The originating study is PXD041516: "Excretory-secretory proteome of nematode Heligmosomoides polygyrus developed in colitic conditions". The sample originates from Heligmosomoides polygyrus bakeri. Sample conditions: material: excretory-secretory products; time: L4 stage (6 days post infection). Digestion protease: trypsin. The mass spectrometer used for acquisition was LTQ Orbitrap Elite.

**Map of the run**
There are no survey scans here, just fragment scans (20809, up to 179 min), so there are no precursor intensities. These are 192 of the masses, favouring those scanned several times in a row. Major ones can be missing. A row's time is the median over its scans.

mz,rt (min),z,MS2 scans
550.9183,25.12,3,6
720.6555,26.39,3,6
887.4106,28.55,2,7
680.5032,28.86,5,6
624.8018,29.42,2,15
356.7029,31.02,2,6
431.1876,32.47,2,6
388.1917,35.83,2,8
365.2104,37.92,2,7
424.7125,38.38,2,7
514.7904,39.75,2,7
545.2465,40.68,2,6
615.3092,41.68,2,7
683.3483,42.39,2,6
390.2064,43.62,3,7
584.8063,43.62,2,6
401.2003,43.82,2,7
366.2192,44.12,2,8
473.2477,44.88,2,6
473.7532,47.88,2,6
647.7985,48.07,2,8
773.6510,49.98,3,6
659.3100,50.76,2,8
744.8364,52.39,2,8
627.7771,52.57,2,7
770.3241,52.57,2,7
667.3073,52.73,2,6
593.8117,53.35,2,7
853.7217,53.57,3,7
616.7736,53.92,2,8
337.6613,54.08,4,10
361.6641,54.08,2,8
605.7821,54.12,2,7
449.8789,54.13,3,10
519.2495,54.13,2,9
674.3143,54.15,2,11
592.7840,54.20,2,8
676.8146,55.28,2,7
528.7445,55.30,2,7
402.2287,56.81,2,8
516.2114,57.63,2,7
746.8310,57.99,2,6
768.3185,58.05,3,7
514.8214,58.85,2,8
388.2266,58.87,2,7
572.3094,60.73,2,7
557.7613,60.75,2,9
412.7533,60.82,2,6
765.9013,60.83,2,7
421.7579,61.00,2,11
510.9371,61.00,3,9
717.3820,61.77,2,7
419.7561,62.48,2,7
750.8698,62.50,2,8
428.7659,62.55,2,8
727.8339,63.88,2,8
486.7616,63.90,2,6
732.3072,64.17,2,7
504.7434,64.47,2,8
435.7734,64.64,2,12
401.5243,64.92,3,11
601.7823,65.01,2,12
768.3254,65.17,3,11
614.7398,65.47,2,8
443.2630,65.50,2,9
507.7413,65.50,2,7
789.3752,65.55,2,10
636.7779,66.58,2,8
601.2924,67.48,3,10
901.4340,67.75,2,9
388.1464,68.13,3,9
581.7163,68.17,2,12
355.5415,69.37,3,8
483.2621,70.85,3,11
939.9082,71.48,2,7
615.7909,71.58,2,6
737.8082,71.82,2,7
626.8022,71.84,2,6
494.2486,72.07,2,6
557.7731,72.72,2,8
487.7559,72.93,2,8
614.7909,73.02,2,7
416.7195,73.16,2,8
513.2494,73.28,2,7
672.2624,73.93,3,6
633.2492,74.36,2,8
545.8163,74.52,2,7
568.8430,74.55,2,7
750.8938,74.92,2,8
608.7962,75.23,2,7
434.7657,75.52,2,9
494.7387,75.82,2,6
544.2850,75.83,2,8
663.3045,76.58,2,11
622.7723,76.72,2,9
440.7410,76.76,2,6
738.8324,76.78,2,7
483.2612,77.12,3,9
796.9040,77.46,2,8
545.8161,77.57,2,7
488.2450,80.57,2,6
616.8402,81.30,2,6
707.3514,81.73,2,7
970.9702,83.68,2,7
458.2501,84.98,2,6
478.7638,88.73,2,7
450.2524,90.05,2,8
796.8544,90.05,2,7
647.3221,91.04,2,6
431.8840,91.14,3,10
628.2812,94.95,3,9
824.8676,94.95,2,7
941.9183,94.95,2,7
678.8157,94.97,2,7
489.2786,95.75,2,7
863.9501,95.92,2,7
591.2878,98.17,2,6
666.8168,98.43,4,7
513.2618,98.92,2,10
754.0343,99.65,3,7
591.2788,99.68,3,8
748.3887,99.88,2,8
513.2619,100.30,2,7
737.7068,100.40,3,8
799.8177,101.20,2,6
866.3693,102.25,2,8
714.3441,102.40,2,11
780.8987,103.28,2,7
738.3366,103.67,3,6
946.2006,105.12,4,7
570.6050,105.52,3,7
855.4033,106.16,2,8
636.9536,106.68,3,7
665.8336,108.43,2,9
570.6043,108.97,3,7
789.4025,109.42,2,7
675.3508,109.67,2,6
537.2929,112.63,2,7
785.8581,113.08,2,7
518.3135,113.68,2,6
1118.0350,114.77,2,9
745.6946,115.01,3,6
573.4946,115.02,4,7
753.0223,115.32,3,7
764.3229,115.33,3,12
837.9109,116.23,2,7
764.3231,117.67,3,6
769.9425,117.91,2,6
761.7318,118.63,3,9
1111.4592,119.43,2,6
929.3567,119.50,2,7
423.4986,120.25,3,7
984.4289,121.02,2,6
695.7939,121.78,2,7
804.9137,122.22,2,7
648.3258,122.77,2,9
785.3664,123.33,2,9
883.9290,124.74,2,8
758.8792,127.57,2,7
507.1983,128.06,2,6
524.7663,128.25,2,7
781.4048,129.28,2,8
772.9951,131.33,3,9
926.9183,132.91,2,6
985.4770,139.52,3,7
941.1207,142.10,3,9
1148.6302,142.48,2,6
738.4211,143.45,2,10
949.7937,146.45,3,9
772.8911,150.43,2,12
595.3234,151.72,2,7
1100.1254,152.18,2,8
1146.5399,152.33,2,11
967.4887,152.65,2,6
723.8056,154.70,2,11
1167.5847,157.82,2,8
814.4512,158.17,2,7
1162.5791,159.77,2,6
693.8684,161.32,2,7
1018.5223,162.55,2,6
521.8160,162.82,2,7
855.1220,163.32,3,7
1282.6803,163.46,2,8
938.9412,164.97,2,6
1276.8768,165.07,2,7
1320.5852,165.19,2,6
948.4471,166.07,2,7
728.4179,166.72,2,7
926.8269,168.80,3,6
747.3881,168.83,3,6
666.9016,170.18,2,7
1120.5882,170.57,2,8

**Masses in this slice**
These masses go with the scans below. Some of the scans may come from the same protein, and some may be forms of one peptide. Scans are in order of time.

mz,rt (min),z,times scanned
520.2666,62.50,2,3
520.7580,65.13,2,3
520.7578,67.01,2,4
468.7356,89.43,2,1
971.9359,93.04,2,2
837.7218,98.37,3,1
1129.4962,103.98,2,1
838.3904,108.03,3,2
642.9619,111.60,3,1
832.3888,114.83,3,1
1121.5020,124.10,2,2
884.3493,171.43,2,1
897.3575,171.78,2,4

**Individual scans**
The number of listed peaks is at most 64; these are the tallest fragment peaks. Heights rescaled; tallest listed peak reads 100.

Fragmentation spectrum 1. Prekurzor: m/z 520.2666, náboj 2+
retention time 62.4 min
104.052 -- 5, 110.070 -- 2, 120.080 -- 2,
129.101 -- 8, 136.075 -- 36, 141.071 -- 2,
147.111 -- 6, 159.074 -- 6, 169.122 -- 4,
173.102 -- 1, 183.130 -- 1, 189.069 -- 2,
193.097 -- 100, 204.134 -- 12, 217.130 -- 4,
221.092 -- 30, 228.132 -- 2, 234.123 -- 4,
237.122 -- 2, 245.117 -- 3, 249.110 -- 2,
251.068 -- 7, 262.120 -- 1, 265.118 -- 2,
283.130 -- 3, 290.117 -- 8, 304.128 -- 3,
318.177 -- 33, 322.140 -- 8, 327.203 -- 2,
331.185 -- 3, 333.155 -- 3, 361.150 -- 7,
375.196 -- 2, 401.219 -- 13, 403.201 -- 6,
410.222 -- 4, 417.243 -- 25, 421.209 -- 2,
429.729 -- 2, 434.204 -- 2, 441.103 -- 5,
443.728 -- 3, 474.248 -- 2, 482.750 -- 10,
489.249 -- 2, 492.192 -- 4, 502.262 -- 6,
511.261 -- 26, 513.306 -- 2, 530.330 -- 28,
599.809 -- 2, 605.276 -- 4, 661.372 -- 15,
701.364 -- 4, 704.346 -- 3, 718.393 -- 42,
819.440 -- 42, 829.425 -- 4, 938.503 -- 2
Top hit: GYTGMLVNGK
Conf.: very strong, 99%
Labelled peaks:
mz,ion
147.11,y1
204.13,y2
318.18,y3
417.24,y4
530.33,y5
661.37,y6
331.19,y6++
718.39,y7
819.44,y8
410.22,y8++
221.09,b2
322.14,b3
129.10,y1-H2O
513.31,y5-NH3
701.36,y7-NH3
401.22,y8-H2O++
482.75,y9-H2O++
304.13,b3-H2O
361.15,b4-H2O
492.19,b5-H2O
605.28,b6-H2O
704.35,b7-H2O
193.10,a2
511.26,parent-H2O++
189.07,internal GM
237.12,internal YT-CO
265.12,internal YT
290.12,internal TGM
327.20,internal LVN
403.20,internal TGML
104.05,imm(M)
136.08,imm(Y)

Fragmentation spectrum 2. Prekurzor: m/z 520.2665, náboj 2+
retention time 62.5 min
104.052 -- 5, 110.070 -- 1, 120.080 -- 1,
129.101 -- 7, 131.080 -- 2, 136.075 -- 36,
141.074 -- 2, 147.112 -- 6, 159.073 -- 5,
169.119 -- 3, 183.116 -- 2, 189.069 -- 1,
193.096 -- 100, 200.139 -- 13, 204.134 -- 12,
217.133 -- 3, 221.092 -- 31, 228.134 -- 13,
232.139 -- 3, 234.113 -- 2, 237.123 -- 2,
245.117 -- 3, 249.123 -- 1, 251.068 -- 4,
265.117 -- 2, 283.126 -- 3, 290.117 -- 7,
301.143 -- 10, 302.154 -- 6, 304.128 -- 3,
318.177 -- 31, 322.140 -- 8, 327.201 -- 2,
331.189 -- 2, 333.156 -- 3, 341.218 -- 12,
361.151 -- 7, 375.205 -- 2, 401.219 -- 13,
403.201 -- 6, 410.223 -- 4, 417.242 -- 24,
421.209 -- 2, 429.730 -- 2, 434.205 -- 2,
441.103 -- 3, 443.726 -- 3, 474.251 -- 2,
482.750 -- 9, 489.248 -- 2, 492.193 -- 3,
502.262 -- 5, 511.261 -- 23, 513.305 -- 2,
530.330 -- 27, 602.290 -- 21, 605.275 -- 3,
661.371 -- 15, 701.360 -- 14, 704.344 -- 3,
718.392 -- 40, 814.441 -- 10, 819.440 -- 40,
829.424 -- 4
Same precursor as scan 1 and at about the same time. Recurring here: scan 1's y3, y4, y5, y6, y6++, y7, y8 and y8++.
Top hit: GYTGMLVNGK
Conf.: very strong, 99%
Labelled peaks:
mz,ion
147.11,y1
204.13,y2
318.18,y3
417.24,y4
530.33,y5
661.37,y6
331.19,y6++
718.39,y7
819.44,y8
410.22,y8++
221.09,b2
322.14,b3
129.10,y1-H2O
513.31,y5-NH3
701.36,y7-NH3
401.22,y8-H2O++
482.75,y9-H2O++
304.13,b3-H2O
361.15,b4-H2O
492.19,b5-H2O
605.28,b6-H2O
704.34,b7-H2O
193.10,a2
511.26,parent-H2O++
189.07,internal GM
237.12,internal YT-CO
265.12,internal YT
290.12,internal TGM
302.15,internal GML
327.20,internal LVN
403.20,internal TGML
104.05,imm(M)
136.08,imm(Y)

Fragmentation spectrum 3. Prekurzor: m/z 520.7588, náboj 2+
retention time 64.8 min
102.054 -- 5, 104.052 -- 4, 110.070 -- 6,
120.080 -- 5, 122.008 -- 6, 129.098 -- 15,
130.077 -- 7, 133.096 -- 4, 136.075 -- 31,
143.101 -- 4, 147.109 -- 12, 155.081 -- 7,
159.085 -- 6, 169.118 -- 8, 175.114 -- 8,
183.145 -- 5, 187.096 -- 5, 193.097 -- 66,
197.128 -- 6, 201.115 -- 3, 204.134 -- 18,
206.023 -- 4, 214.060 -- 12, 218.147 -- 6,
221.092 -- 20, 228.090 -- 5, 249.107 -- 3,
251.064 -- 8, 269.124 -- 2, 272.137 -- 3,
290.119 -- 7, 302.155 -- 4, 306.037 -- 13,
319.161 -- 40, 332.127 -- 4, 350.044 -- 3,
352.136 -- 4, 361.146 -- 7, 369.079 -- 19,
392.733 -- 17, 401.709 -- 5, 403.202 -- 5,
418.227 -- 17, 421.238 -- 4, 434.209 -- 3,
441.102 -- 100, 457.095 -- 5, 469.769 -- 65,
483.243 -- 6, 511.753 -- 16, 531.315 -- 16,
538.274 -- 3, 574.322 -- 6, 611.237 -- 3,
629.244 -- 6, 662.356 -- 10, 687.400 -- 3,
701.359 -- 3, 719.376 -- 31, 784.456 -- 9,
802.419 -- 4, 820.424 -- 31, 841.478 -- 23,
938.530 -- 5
Relative to scan 1, this peptide measures about 0.98 Da heavier. The peaks in common include that scan's b2 and y2. Moved by the same mass: that scan's y3 to 319.16, y4 to 418.23, y5 to 531.32, y6 to 662.36, y7 to 719.38.
Top hit: GYTGMLVN(+0.98)GK
Conf.: very strong, 99%
Labelled peaks:
mz,ion
204.13,y2
319.16,y3
418.23,y4
531.32,y5
662.36,y6
719.38,y7
820.42,y8
221.09,b2
802.42,y8-H2O
401.71,y8-H2O++
483.24,y9-H2O++
361.15,b4-H2O
193.10,a2
511.75,parent-H2O++
290.12,internal TGM
302.16,internal GML
403.20,internal TGML
104.05,imm(M)
136.08,imm(Y)

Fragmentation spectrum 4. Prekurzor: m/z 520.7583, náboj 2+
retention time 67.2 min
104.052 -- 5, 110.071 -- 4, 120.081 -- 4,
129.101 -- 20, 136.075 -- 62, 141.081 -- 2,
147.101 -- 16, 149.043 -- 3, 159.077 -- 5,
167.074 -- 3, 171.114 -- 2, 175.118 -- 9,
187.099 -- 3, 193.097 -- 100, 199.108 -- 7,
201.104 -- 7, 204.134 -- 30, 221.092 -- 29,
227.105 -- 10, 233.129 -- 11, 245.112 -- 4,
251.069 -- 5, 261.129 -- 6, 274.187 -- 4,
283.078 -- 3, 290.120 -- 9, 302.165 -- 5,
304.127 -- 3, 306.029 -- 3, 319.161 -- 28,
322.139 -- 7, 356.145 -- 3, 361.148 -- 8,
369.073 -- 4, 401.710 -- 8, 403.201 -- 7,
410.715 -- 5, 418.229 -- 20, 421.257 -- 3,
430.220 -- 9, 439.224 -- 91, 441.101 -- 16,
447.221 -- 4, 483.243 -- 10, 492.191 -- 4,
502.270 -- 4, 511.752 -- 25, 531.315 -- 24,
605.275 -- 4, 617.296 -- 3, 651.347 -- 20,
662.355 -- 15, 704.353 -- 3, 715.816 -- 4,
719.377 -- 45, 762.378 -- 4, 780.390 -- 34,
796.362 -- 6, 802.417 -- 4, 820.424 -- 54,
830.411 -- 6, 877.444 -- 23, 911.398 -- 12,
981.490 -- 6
The same precursor as scan 3, but 2 min later. Recurring here: scan 3's b2, y2, y3, y4, y5, y6, y7 and y8.
Top hit: GYTGMLVN(+0.98)GK
Conf.: very strong, 99%
Labelled peaks:
mz,ion
204.13,y2
319.16,y3
418.23,y4
531.32,y5
662.36,y6
719.38,y7
820.42,y8
410.72,y8++
221.09,b2
322.14,b3
129.10,y1-H2O
802.42,y8-H2O
401.71,y8-H2O++
483.24,y9-H2O++
304.13,b3-H2O
361.15,b4-H2O
492.19,b5-H2O
605.28,b6-H2O
193.10,a2
511.75,parent-H2O++
159.08,internal TG
403.20,internal TGML
104.05,imm(M)
136.08,imm(Y)

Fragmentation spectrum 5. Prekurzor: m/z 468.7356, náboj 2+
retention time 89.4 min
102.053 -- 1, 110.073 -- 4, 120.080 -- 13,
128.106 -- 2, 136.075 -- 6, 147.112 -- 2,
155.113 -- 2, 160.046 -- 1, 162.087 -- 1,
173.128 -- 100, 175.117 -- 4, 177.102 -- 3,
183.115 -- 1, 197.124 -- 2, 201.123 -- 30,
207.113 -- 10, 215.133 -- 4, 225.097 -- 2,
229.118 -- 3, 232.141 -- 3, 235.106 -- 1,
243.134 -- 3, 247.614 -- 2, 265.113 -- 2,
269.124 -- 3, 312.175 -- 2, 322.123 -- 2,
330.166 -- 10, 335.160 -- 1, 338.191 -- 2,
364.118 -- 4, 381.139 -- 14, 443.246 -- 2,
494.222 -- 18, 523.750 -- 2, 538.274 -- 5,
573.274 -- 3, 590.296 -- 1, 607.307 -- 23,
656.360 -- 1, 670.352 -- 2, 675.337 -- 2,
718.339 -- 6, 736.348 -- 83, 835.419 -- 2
Top hit: TVELIC(+45.99)GR
Conf.: very strong, 99%
Labelled peaks:
mz,ion
175.12,y1
232.14,y2
381.14,y3
494.22,y4
247.61,y4++
607.31,y5
736.35,y6
835.42,y7
201.12,b2
330.17,b3
443.25,b4
718.34,y6-H2O
183.12,b2-H2O
173.13,a2
229.12,internal VE
243.13,internal EL

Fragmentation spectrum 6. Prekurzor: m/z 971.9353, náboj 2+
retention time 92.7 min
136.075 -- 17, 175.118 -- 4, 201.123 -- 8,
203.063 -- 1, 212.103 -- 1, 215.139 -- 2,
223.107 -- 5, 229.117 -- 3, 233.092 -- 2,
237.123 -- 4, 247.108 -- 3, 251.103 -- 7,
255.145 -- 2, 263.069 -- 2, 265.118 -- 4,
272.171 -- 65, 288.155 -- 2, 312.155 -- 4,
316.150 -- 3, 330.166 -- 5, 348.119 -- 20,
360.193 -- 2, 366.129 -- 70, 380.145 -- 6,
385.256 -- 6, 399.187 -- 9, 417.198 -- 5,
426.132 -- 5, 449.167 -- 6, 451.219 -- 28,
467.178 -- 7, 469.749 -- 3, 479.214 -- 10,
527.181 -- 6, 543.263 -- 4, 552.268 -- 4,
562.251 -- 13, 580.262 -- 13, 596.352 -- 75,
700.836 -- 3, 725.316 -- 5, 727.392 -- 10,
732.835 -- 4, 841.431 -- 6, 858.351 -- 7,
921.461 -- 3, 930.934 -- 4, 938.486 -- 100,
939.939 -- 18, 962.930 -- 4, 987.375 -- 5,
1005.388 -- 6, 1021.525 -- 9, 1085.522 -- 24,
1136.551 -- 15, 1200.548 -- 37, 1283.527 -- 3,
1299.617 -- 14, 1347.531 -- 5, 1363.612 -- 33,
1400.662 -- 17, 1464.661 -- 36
Top hit: YSDITYDM(+15.99)PNMPNIPR
Conf.: very strong, 99%
Labelled peaks:
mz,ion
175.12,y1
272.17,y2
385.26,y3
596.35,y5
727.39,y6
841.43,y7
938.49,y8
469.75,y8++
1085.52,y9
543.26,y9++
1200.55,y10
1363.61,y11
1464.66,y12
732.84,y12++
251.10,b2
366.13,b3
479.21,b4
580.26,b5
858.35,b7
1005.39,b8
1347.53,b11
255.15,y2-NH3
921.46,y8-NH3
1021.53,y9-CH4SO
1136.55,y10-CH4SO
1299.62,y11-CH4SO
1400.66,y12-CH4SO
700.84,y12-CH4SO++
233.09,b2-H2O
348.12,b3-H2O
562.25,b5-H2O
725.32,b6-H2O
987.38,b8-H2O
1283.53,b11-CH4SO
223.11,a2
451.22,a4
552.27,a5
939.94,parent-CH4SO++
962.93,parent-H2O++
201.12,internal DI-CO
212.10,internal PN
215.14,internal IT
229.12,internal DI
237.12,internal TY-CO
247.11,internal TY-H2O
263.07,internal DM(+15.99)
265.12,internal TY
312.16,internal DIT-H2O
316.15,internal SDI
330.17,internal DIT
380.15,internal TYD
417.20,internal SDIT
426.13,internal YDM(+15.99)
527.18,internal TYDM(+15.99)
136.08,imm(Y)

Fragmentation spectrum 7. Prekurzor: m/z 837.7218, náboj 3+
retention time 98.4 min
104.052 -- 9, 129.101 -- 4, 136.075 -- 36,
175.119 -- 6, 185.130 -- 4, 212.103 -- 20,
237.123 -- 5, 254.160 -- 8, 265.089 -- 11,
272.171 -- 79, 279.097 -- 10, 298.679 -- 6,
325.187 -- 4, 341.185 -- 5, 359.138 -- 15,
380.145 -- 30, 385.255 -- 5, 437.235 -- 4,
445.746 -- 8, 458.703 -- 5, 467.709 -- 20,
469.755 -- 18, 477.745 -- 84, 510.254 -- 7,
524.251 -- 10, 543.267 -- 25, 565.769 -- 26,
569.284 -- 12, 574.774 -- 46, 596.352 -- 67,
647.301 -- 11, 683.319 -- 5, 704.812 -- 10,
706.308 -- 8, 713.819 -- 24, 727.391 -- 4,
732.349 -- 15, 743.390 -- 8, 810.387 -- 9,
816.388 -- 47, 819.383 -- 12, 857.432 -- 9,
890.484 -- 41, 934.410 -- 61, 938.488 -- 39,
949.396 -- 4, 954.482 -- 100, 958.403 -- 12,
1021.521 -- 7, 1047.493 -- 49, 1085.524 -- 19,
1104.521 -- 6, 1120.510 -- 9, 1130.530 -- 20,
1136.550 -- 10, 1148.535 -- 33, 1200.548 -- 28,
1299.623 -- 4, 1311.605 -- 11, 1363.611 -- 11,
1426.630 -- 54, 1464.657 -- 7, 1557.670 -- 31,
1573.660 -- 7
Against scan 6, the neutral mass is about 568.29 Da heavier. The peaks in common include scan 6's y2, y3, y5, y9, y9++, y10, y11 and y12. Moved by the same mass: scan 6's b2 to 819.38 (b7 here), b3 to 934.41 (b8 here), b4 to 1047.49 (b9 here), b5 to 1148.54 (b10 here), b7 to 1426.63 (b12 here).
Top hit: RPSPMYSDITYDMPNM(+15.99)PNIPR
Conf.: very strong, 99%
Labelled peaks:
mz,ion
175.12,y1
272.17,y2
385.26,y3
596.35,y5
298.68,y5++
743.39,y6
857.43,y7
954.48,y8
477.75,y8++
1085.52,y9
543.27,y9++
1200.55,y10
1363.61,y11
1464.66,y12
254.16,b2
569.28,b5
732.35,b6
819.38,b7
934.41,b8
467.71,b8++
1047.49,b9
524.25,b9++
1148.54,b10
574.77,b10++
1311.61,b11
1426.63,b12
713.82,b12++
1557.67,b13
958.40,b16++
890.48,y8-CH4SO
445.75,y8-CH4SO++
1021.52,y9-CH4SO
1136.55,y10-CH4SO
1299.62,y11-CH4SO
458.70,b8-H2O++
1130.53,b10-H2O
565.77,b10-H2O++
647.30,b11-H2O++
704.81,b12-H2O++
949.40,b16-H2O++
816.39,parent-CH4SO+++
212.10,internal PN
279.10,internal YD
325.19,internal PNI
359.14,internal PNM(+15.99)
380.15,internal TYD
683.32,internal PNM(+15.99)PNI
104.05,imm(M)
136.08,imm(Y)

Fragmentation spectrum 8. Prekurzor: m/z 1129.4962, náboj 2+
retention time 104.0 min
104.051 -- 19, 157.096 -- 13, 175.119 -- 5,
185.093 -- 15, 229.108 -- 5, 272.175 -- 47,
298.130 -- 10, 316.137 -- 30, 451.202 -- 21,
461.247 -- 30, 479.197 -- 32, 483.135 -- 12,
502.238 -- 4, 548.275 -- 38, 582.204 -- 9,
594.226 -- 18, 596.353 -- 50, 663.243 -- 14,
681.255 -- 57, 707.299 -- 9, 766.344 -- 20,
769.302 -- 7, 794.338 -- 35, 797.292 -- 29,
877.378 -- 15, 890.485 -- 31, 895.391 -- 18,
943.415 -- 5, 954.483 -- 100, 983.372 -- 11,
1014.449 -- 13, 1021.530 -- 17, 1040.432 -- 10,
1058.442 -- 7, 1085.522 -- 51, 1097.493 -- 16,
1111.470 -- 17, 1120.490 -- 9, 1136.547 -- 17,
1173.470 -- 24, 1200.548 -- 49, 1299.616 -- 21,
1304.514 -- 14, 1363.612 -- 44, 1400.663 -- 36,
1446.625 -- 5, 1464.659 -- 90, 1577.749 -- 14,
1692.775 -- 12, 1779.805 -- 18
Relative to scan 7, this peptide measures about 253.17 Da lighter. Shared peaks include scan 7's y1, y2, y5, y8, y9, y10, y11 and y12. Moved by the same mass: that scan's b8 to 681.26 (b6 here), b9 to 794.34 (b7 here), b11 to 1058.44 (b9 here), b12 to 1173.47 (b10 here), b13 to 1304.51 (b11 here).
Top hit: SPMYSDITYDMPNM(+15.99)PNIPR
Conf.: moderate, 75%
Other candidates: SPMYSDITYDMP(+15.99)NMPNIPR (very weak, 25%)
Labelled peaks under the best match:
mz,ion
175.12,y1
272.18,y2
596.35,y5
954.48,y8
1085.52,y9
1200.55,y10
1363.61,y11
1464.66,y12
1577.75,y13
1692.78,y14
1779.81,y15
185.09,b2
316.14,b3
479.20,b4
681.26,b6
794.34,b7
895.39,b8
1058.44,b9
1173.47,b10
1304.51,b11
890.49,y8-CH4SO
1021.53,y9-CH4SO
1136.55,y10-CH4SO
1299.62,y11-CH4SO
1400.66,y12-CH4SO
663.24,b6-H2O
877.38,b8-H2O
1040.43,b9-H2O
157.10,a2
451.20,a4
766.34,a7
1120.49,parent-H2O++
594.23,internal PMYSD
104.05,imm(M)

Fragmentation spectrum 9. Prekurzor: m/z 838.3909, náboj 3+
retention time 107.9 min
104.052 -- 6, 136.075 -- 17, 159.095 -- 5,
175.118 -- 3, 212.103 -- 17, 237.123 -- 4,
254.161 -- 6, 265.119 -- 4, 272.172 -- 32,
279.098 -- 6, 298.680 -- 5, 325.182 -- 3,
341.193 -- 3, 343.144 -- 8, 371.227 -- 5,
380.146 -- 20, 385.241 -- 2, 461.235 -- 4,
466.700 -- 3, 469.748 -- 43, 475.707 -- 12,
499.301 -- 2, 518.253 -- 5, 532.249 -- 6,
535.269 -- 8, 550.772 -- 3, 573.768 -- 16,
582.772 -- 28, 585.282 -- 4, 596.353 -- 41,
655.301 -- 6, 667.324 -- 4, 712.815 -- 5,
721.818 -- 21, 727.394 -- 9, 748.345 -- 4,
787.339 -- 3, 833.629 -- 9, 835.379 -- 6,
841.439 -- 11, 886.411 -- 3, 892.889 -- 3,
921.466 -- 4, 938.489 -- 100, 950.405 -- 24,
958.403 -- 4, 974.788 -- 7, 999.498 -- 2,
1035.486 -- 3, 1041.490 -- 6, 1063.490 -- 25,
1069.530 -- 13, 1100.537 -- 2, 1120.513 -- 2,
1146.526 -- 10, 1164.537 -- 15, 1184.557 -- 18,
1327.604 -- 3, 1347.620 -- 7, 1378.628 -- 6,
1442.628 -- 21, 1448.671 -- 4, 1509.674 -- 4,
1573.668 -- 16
Top hit: RPSPM(+15.99)YSDITYDMPNMPNIPR picked at isotope +2
Conf.: moderate, 75%
Other candidates: RPSP(+15.99)MYSDITYDMPNMPNIPR picked at isotope +2 (very weak, 25%)
Labelled peaks under the best match:
mz,ion
175.12,y1
272.17,y2
499.30,y4
596.35,y5
298.68,y5++
727.39,y6
841.44,y7
938.49,y8
469.75,y8++
1069.53,y9
535.27,y9++
1184.56,y10
1347.62,y11
1448.67,y12
254.16,b2
341.19,b3
585.28,b5
748.35,b6
835.38,b7
950.41,b8
475.71,b8++
1063.49,b9
532.25,b9++
1164.54,b10
582.77,b10++
1327.60,b11
1442.63,b12
721.82,b12++
1573.67,b13
787.34,b13++
892.89,b15++
958.40,b16++
921.47,y8-NH3
461.24,y8-NH3++
886.41,b8-CH4SO
466.70,b8-H2O++
999.50,b9-CH4SO
1100.54,b10-CH4SO
1146.53,b10-H2O
573.77,b10-H2O++
655.30,b11-H2O++
1378.63,b12-CH4SO
712.82,b12-H2O++
1509.67,b13-CH4SO
212.10,internal PN
237.12,internal TY-CO
265.12,internal TY
279.10,internal YD
343.14,internal MPN
380.15,internal TYD
667.32,internal PNMPNI
104.05,imm(M)
136.08,imm(Y)

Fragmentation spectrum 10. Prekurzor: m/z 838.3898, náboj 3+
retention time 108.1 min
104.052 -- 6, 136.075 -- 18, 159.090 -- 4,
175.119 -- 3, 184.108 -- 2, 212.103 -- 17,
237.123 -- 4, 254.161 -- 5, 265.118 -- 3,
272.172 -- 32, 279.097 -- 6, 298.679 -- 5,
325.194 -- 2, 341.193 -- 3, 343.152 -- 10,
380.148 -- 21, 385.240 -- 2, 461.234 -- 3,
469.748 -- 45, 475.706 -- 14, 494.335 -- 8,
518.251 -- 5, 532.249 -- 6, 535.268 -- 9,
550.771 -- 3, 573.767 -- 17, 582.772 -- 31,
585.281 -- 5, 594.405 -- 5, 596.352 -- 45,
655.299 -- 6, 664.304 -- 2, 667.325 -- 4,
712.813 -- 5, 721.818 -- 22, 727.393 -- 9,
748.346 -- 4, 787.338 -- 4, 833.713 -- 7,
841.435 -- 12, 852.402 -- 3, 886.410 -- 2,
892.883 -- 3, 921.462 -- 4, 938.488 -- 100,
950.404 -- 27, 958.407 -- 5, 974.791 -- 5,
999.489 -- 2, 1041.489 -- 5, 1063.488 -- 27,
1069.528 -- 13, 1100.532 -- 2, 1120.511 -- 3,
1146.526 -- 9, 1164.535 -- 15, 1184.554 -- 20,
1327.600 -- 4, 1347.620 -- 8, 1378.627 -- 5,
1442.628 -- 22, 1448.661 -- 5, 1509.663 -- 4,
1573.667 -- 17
Top hit: RPSPM(+15.99)YSDITYDMPNMPNIPR picked at isotope +2
Conf.: moderate, 75%
Other candidates: RPSP(+15.99)MYSDITYDMPNMPNIPR picked at isotope +2 (very weak, 25%)
Labelled peaks under the best match:
mz,ion
175.12,y1
272.17,y2
596.35,y5
298.68,y5++
727.39,y6
841.44,y7
938.49,y8
469.75,y8++
1069.53,y9
535.27,y9++
1184.55,y10
1347.62,y11
1448.66,y12
254.16,b2
341.19,b3
585.28,b5
748.35,b6
950.40,b8
475.71,b8++
1063.49,b9
532.25,b9++
1164.54,b10
582.77,b10++
1327.60,b11
664.30,b11++
1442.63,b12
721.82,b12++
1573.67,b13
787.34,b13++
892.88,b15++
958.41,b16++
921.46,y8-NH3
461.23,y8-NH3++
886.41,b8-CH4SO
999.49,b9-CH4SO
1100.53,b10-CH4SO
1146.53,b10-H2O
573.77,b10-H2O++
655.30,b11-H2O++
1378.63,b12-CH4SO
712.81,b12-H2O++
1509.66,b13-CH4SO
184.11,internal PN-CO
212.10,internal PN
237.12,internal TY-CO
265.12,internal TY
279.10,internal YD
380.15,internal TYD
667.33,internal PNMPNI
104.05,imm(M)
136.08,imm(Y)

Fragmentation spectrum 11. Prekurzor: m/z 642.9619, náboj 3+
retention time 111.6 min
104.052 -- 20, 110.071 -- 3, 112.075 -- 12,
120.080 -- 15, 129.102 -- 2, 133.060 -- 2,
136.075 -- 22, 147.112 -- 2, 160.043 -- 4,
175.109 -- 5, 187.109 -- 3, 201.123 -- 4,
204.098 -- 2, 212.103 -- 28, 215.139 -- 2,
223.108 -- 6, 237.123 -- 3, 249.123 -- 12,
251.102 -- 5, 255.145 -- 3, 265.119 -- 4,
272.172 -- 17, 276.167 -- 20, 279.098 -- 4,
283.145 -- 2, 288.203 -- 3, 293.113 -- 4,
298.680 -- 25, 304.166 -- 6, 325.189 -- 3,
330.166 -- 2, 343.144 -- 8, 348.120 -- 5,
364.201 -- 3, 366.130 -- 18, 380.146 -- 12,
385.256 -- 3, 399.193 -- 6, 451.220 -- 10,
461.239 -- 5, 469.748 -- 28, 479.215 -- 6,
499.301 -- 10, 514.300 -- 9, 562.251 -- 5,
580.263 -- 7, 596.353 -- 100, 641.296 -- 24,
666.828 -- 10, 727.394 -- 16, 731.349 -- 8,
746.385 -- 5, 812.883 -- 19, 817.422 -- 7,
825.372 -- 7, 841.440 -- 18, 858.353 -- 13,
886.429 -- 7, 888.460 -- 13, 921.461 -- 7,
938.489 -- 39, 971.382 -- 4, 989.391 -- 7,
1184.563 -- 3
Relative to scan 6, the neutral mass is about 15.99 Da lighter. Shared peaks include that scan's b7, y2, y3, y5, y6, y7, y8 and y8++. Shifted by that mass: scan 6's b8 to 989.39, y10 to 1184.56.
Top hit: YSDITYDMPNMPNIPR
Conf.: very strong, 99%
Labelled peaks:
mz,ion
272.17,y2
385.26,y3
499.30,y4
596.35,y5
298.68,y5++
727.39,y6
364.20,y6++
841.44,y7
938.49,y8
469.75,y8++
1184.56,y10
251.10,b2
366.13,b3
479.22,b4
580.26,b5
858.35,b7
989.39,b8
255.15,y2-NH3
921.46,y8-NH3
461.24,y8-NH3++
348.12,b3-H2O
562.25,b5-H2O
971.38,b8-H2O
223.11,a2
451.22,a4
212.10,internal PN
215.14,internal IT
237.12,internal TY-CO
265.12,internal TY
279.10,internal YD
325.19,internal PNI
330.17,internal DIT
343.14,internal MPN
380.15,internal TYD
104.05,imm(M)
136.08,imm(Y)

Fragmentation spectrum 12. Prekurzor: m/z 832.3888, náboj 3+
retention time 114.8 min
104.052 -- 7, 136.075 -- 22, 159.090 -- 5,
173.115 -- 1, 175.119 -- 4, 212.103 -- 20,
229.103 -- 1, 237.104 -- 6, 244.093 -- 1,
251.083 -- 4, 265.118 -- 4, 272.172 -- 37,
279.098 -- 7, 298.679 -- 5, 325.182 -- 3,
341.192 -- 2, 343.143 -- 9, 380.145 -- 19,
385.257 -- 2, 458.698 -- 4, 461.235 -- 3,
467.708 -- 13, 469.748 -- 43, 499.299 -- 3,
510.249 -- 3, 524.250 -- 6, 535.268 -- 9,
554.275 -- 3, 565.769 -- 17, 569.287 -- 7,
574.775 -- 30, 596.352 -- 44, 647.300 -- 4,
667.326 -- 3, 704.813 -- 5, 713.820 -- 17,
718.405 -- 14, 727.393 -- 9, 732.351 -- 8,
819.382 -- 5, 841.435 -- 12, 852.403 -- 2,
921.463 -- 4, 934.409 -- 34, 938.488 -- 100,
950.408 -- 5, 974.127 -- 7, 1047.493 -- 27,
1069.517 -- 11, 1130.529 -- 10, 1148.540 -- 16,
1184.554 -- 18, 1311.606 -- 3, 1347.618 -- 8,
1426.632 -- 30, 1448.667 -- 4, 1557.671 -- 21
Compared with scan 7, the neutral mass is about 16.00 Da lighter. Shared peaks include scan 7's b12, b12++, b13, y1, y2, y3, y5 and y5++. Shifted by that mass, divided by the ion's charge: scan 7's b16++ to 950.41, y6 to 727.39, y7 to 841.44, y8 to 938.49, y8++ to 469.75.
Top hit: RPSPMYSDITYDMPNMPNIPR
Conf.: very strong, 99%
Labelled peaks:
mz,ion
175.12,y1
272.17,y2
385.26,y3
499.30,y4
596.35,y5
298.68,y5++
727.39,y6
841.44,y7
938.49,y8
469.75,y8++
535.27,y9++
1184.55,y10
1347.62,y11
1448.67,y12
341.19,b3
569.29,b5
732.35,b6
819.38,b7
934.41,b8
467.71,b8++
1047.49,b9
524.25,b9++
1148.54,b10
574.78,b10++
1311.61,b11
1426.63,b12
713.82,b12++
1557.67,b13
950.41,b16++
921.46,y8-NH3
461.24,y8-NH3++
458.70,b8-H2O++
1130.53,b10-H2O
565.77,b10-H2O++
647.30,b11-H2O++
704.81,b12-H2O++
212.10,internal PN
265.12,internal TY
279.10,internal YD
343.14,internal MPN
380.15,internal TYD
667.33,internal PNMPNI
104.05,imm(M)
136.08,imm(Y)

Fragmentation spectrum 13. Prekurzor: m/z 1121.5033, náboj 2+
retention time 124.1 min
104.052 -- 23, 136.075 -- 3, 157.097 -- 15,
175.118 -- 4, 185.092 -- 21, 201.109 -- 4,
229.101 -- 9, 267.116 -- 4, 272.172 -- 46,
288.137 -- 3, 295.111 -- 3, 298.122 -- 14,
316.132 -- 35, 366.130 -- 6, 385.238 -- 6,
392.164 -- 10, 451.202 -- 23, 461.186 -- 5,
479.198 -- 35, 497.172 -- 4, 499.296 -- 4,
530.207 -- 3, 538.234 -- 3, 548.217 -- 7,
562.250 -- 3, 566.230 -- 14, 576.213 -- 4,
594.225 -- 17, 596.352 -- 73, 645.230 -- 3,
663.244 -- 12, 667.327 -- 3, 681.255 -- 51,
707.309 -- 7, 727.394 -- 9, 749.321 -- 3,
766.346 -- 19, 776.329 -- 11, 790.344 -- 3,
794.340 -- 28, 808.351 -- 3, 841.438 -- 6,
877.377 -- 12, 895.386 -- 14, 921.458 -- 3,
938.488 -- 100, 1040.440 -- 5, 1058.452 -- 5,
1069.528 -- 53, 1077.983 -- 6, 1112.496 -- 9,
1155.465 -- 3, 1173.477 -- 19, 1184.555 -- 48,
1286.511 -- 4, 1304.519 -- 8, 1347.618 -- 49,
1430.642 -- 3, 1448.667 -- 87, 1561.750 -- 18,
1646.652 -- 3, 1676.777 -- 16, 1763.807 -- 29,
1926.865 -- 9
Relative to scan 12, the neutral mass is about 253.15 Da lighter. Shared peaks include that scan's y4, y5, y6, y7, y8, y10, y11 and y12. Moved by the same mass: that scan's b5 to 316.13 (b3 here), b6 to 479.20 (b4 here), b7 to 566.23 (b5 here), b8 to 681.26 (b6 here), b9 to 794.34 (b7 here).
Top hit: SPMYSDITYDMPNMPNIPR
Conf.: very strong, 99%
Labelled peaks:
mz,ion
175.12,y1
272.17,y2
499.30,y4
596.35,y5
727.39,y6
841.44,y7
938.49,y8
1069.53,y9
1184.56,y10
1347.62,y11
1448.67,y12
1561.75,y13
1676.78,y14
1763.81,y15
1926.87,y16
1077.98,y18++
185.09,b2
316.13,b3
479.20,b4
566.23,b5
681.26,b6
794.34,b7
895.39,b8
1058.45,b9
1173.48,b10
1304.52,b11
1646.65,b14
921.46,y8-NH3
298.12,b3-H2O
461.19,b4-H2O
548.22,b5-H2O
663.24,b6-H2O
776.33,b7-H2O
877.38,b8-H2O
1040.44,b9-H2O
1155.47,b10-H2O
1286.51,b11-H2O
157.10,a2
288.14,a3
451.20,a4
538.23,a5
766.35,a7
1112.50,parent-H2O++
229.10,internal PM
267.12,internal MY-CO
295.11,internal MY
366.13,internal YSD
392.16,internal PMY
497.17,internal MYSD
594.23,internal PMYSD
667.33,internal PNMPNI
707.31,internal PMYSDI
104.05,imm(M)
136.08,imm(Y)

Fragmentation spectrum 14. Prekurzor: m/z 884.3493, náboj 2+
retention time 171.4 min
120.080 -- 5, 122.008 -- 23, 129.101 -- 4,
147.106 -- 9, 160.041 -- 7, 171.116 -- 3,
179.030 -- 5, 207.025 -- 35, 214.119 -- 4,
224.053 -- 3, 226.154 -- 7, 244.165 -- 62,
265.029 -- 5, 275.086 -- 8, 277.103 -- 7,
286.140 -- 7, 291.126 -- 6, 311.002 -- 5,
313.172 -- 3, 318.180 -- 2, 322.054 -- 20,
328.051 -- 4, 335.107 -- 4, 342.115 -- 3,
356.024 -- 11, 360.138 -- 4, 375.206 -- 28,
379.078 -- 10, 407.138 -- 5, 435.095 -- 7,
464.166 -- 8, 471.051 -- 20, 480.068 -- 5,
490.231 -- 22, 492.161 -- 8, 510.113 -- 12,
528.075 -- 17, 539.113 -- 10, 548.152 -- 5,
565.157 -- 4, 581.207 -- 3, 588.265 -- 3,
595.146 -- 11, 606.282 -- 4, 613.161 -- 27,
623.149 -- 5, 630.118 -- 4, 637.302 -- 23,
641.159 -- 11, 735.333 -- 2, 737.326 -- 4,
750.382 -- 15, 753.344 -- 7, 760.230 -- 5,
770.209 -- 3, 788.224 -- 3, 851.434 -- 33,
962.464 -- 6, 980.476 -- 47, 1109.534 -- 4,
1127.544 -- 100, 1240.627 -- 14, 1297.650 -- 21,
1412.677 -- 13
Top hit: C(+45.99)GC(+45.99)DGLFETLFDMPK
Conf.: very strong, 99%
Labelled peaks:
mz,ion
244.17,y2
375.21,y3
490.23,y4
637.30,y5
750.38,y6
851.43,y7
980.48,y8
1127.54,y9
1240.63,y10
1297.65,y11
1412.68,y12
207.03,b2
356.02,b3
471.05,b4
528.08,b5
641.16,b6
788.22,b7
129.10,y1-H2O
226.15,y2-H2O
962.46,y8-H2O
1109.53,y9-H2O
623.15,b6-H2O
770.21,b7-H2O
122.01,a1
179.03,a2
613.16,a6
760.23,a7
265.03,internal C(+45.99)D
286.14,internal DGL
318.18,internal GLF
322.05,internal GC(+45.99)D
120.08,imm(F)

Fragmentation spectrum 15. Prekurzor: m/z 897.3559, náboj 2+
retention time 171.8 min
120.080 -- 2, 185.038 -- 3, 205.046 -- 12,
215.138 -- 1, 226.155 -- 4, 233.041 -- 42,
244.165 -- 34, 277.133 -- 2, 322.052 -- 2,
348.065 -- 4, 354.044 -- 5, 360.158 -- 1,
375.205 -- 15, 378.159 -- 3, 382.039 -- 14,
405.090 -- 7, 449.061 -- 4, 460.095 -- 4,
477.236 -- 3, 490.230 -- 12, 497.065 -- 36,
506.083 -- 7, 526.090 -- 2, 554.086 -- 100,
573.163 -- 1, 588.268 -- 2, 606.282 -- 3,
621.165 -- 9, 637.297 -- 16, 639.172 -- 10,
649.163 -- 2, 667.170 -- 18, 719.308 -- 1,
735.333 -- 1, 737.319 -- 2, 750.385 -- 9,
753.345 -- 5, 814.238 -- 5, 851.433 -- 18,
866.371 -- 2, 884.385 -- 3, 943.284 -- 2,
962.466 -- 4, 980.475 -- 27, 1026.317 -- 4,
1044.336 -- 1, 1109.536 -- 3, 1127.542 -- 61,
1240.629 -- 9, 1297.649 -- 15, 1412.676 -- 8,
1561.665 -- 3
Relative to scan 14, this peptide measures about 26.01 Da heavier. The peaks in common include that scan's y5, y6, y7, y8, y9, y10, y11 and y12. Shifted by that mass: scan 14's b2 to 233.04, b3 to 382.04, b4 to 497.07, b5 to 554.09, b6 to 667.17.
Top hit: (+26.02)-C(+45.99)GC(+45.99)DGLFETLFDMPK
Conf.: strong, 90%
Labelled peaks:
mz,ion
244.17,y2
375.21,y3
490.23,y4
637.30,y5
750.39,y6
851.43,y7
980.48,y8
1127.54,y9
1240.63,y10
1297.65,y11
1412.68,y12
1561.67,y13
233.04,b2
382.04,b3
497.07,b4
554.09,b5
667.17,b6
814.24,b7
943.28,b8
1044.34,b9
226.16,y2-H2O
962.47,y8-H2O
1109.54,y9-H2O
649.16,b6-H2O
1026.32,b9-H2O
205.05,a2
354.04,a3
526.09,a5
639.17,a6
215.14,internal TL
322.05,internal GC(+45.99)D
477.24,internal TLFD
120.08,imm(F)

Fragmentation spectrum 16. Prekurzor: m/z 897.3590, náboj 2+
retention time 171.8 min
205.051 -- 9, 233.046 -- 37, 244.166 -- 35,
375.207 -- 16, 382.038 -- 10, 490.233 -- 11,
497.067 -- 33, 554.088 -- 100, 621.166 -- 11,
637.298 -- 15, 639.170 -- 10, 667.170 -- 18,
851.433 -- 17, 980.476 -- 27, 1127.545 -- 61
Same precursor as scan 15 and at about the same time. The peaks in common include scan 15's b6, y2, y3, y4, y5, y7, y8 and y9.
Top hit: (+26.02)-C(+45.99)GC(+45.99)DGLFETLFDMPK
Conf.: strong, 90%
Labelled peaks:
mz,ion
244.17,y2
375.21,y3
490.23,y4
637.30,y5
851.43,y7
980.48,y8
1127.55,y9
382.04,b3
497.07,b4
554.09,b5
667.17,b6

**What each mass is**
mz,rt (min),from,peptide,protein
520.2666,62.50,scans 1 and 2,GYTGMLVNGK,php-1
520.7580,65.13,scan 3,GYTGMLVN(+0.98)GK,php-1
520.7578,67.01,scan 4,GYTGMLVN(+0.98)GK,php-1
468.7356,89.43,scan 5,TVELIC(+45.99)GR,php-1
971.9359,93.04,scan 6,YSDITYDM(+15.99)PNMPNIPR,php-1
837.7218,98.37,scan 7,RPSPMYSDITYDMPNM(+15.99)PNIPR,php-1
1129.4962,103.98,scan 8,SPMYSDITYDMPNM(+15.99)PNIPR (site uncertain),php-1
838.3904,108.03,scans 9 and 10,RPSPM(+15.99)YSDITYDMPNMPNIPR picked at isotope +2 (site uncertain),php-1
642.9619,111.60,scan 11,YSDITYDMPNMPNIPR,php-1
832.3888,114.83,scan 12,RPSPMYSDITYDMPNMPNIPR,php-1
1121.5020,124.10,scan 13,SPMYSDITYDMPNMPNIPR,php-1
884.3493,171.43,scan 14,C(+45.99)GC(+45.99)DGLFETLFDMPK,php-1
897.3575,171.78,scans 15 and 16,(+26.02)-C(+45.99)GC(+45.99)DGLFETLFDMPK,php-1

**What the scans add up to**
- Scans 1, 2, 3, 4, 5, 6, 7, 8, 9, 10, 11, 12, 13, 14, 15 and 16: 6 peptides of PHA domain (php-1, G3C8V5). These scans cover residues 31-40, 50-57, 79-93 and 96-116 of its 252 residues.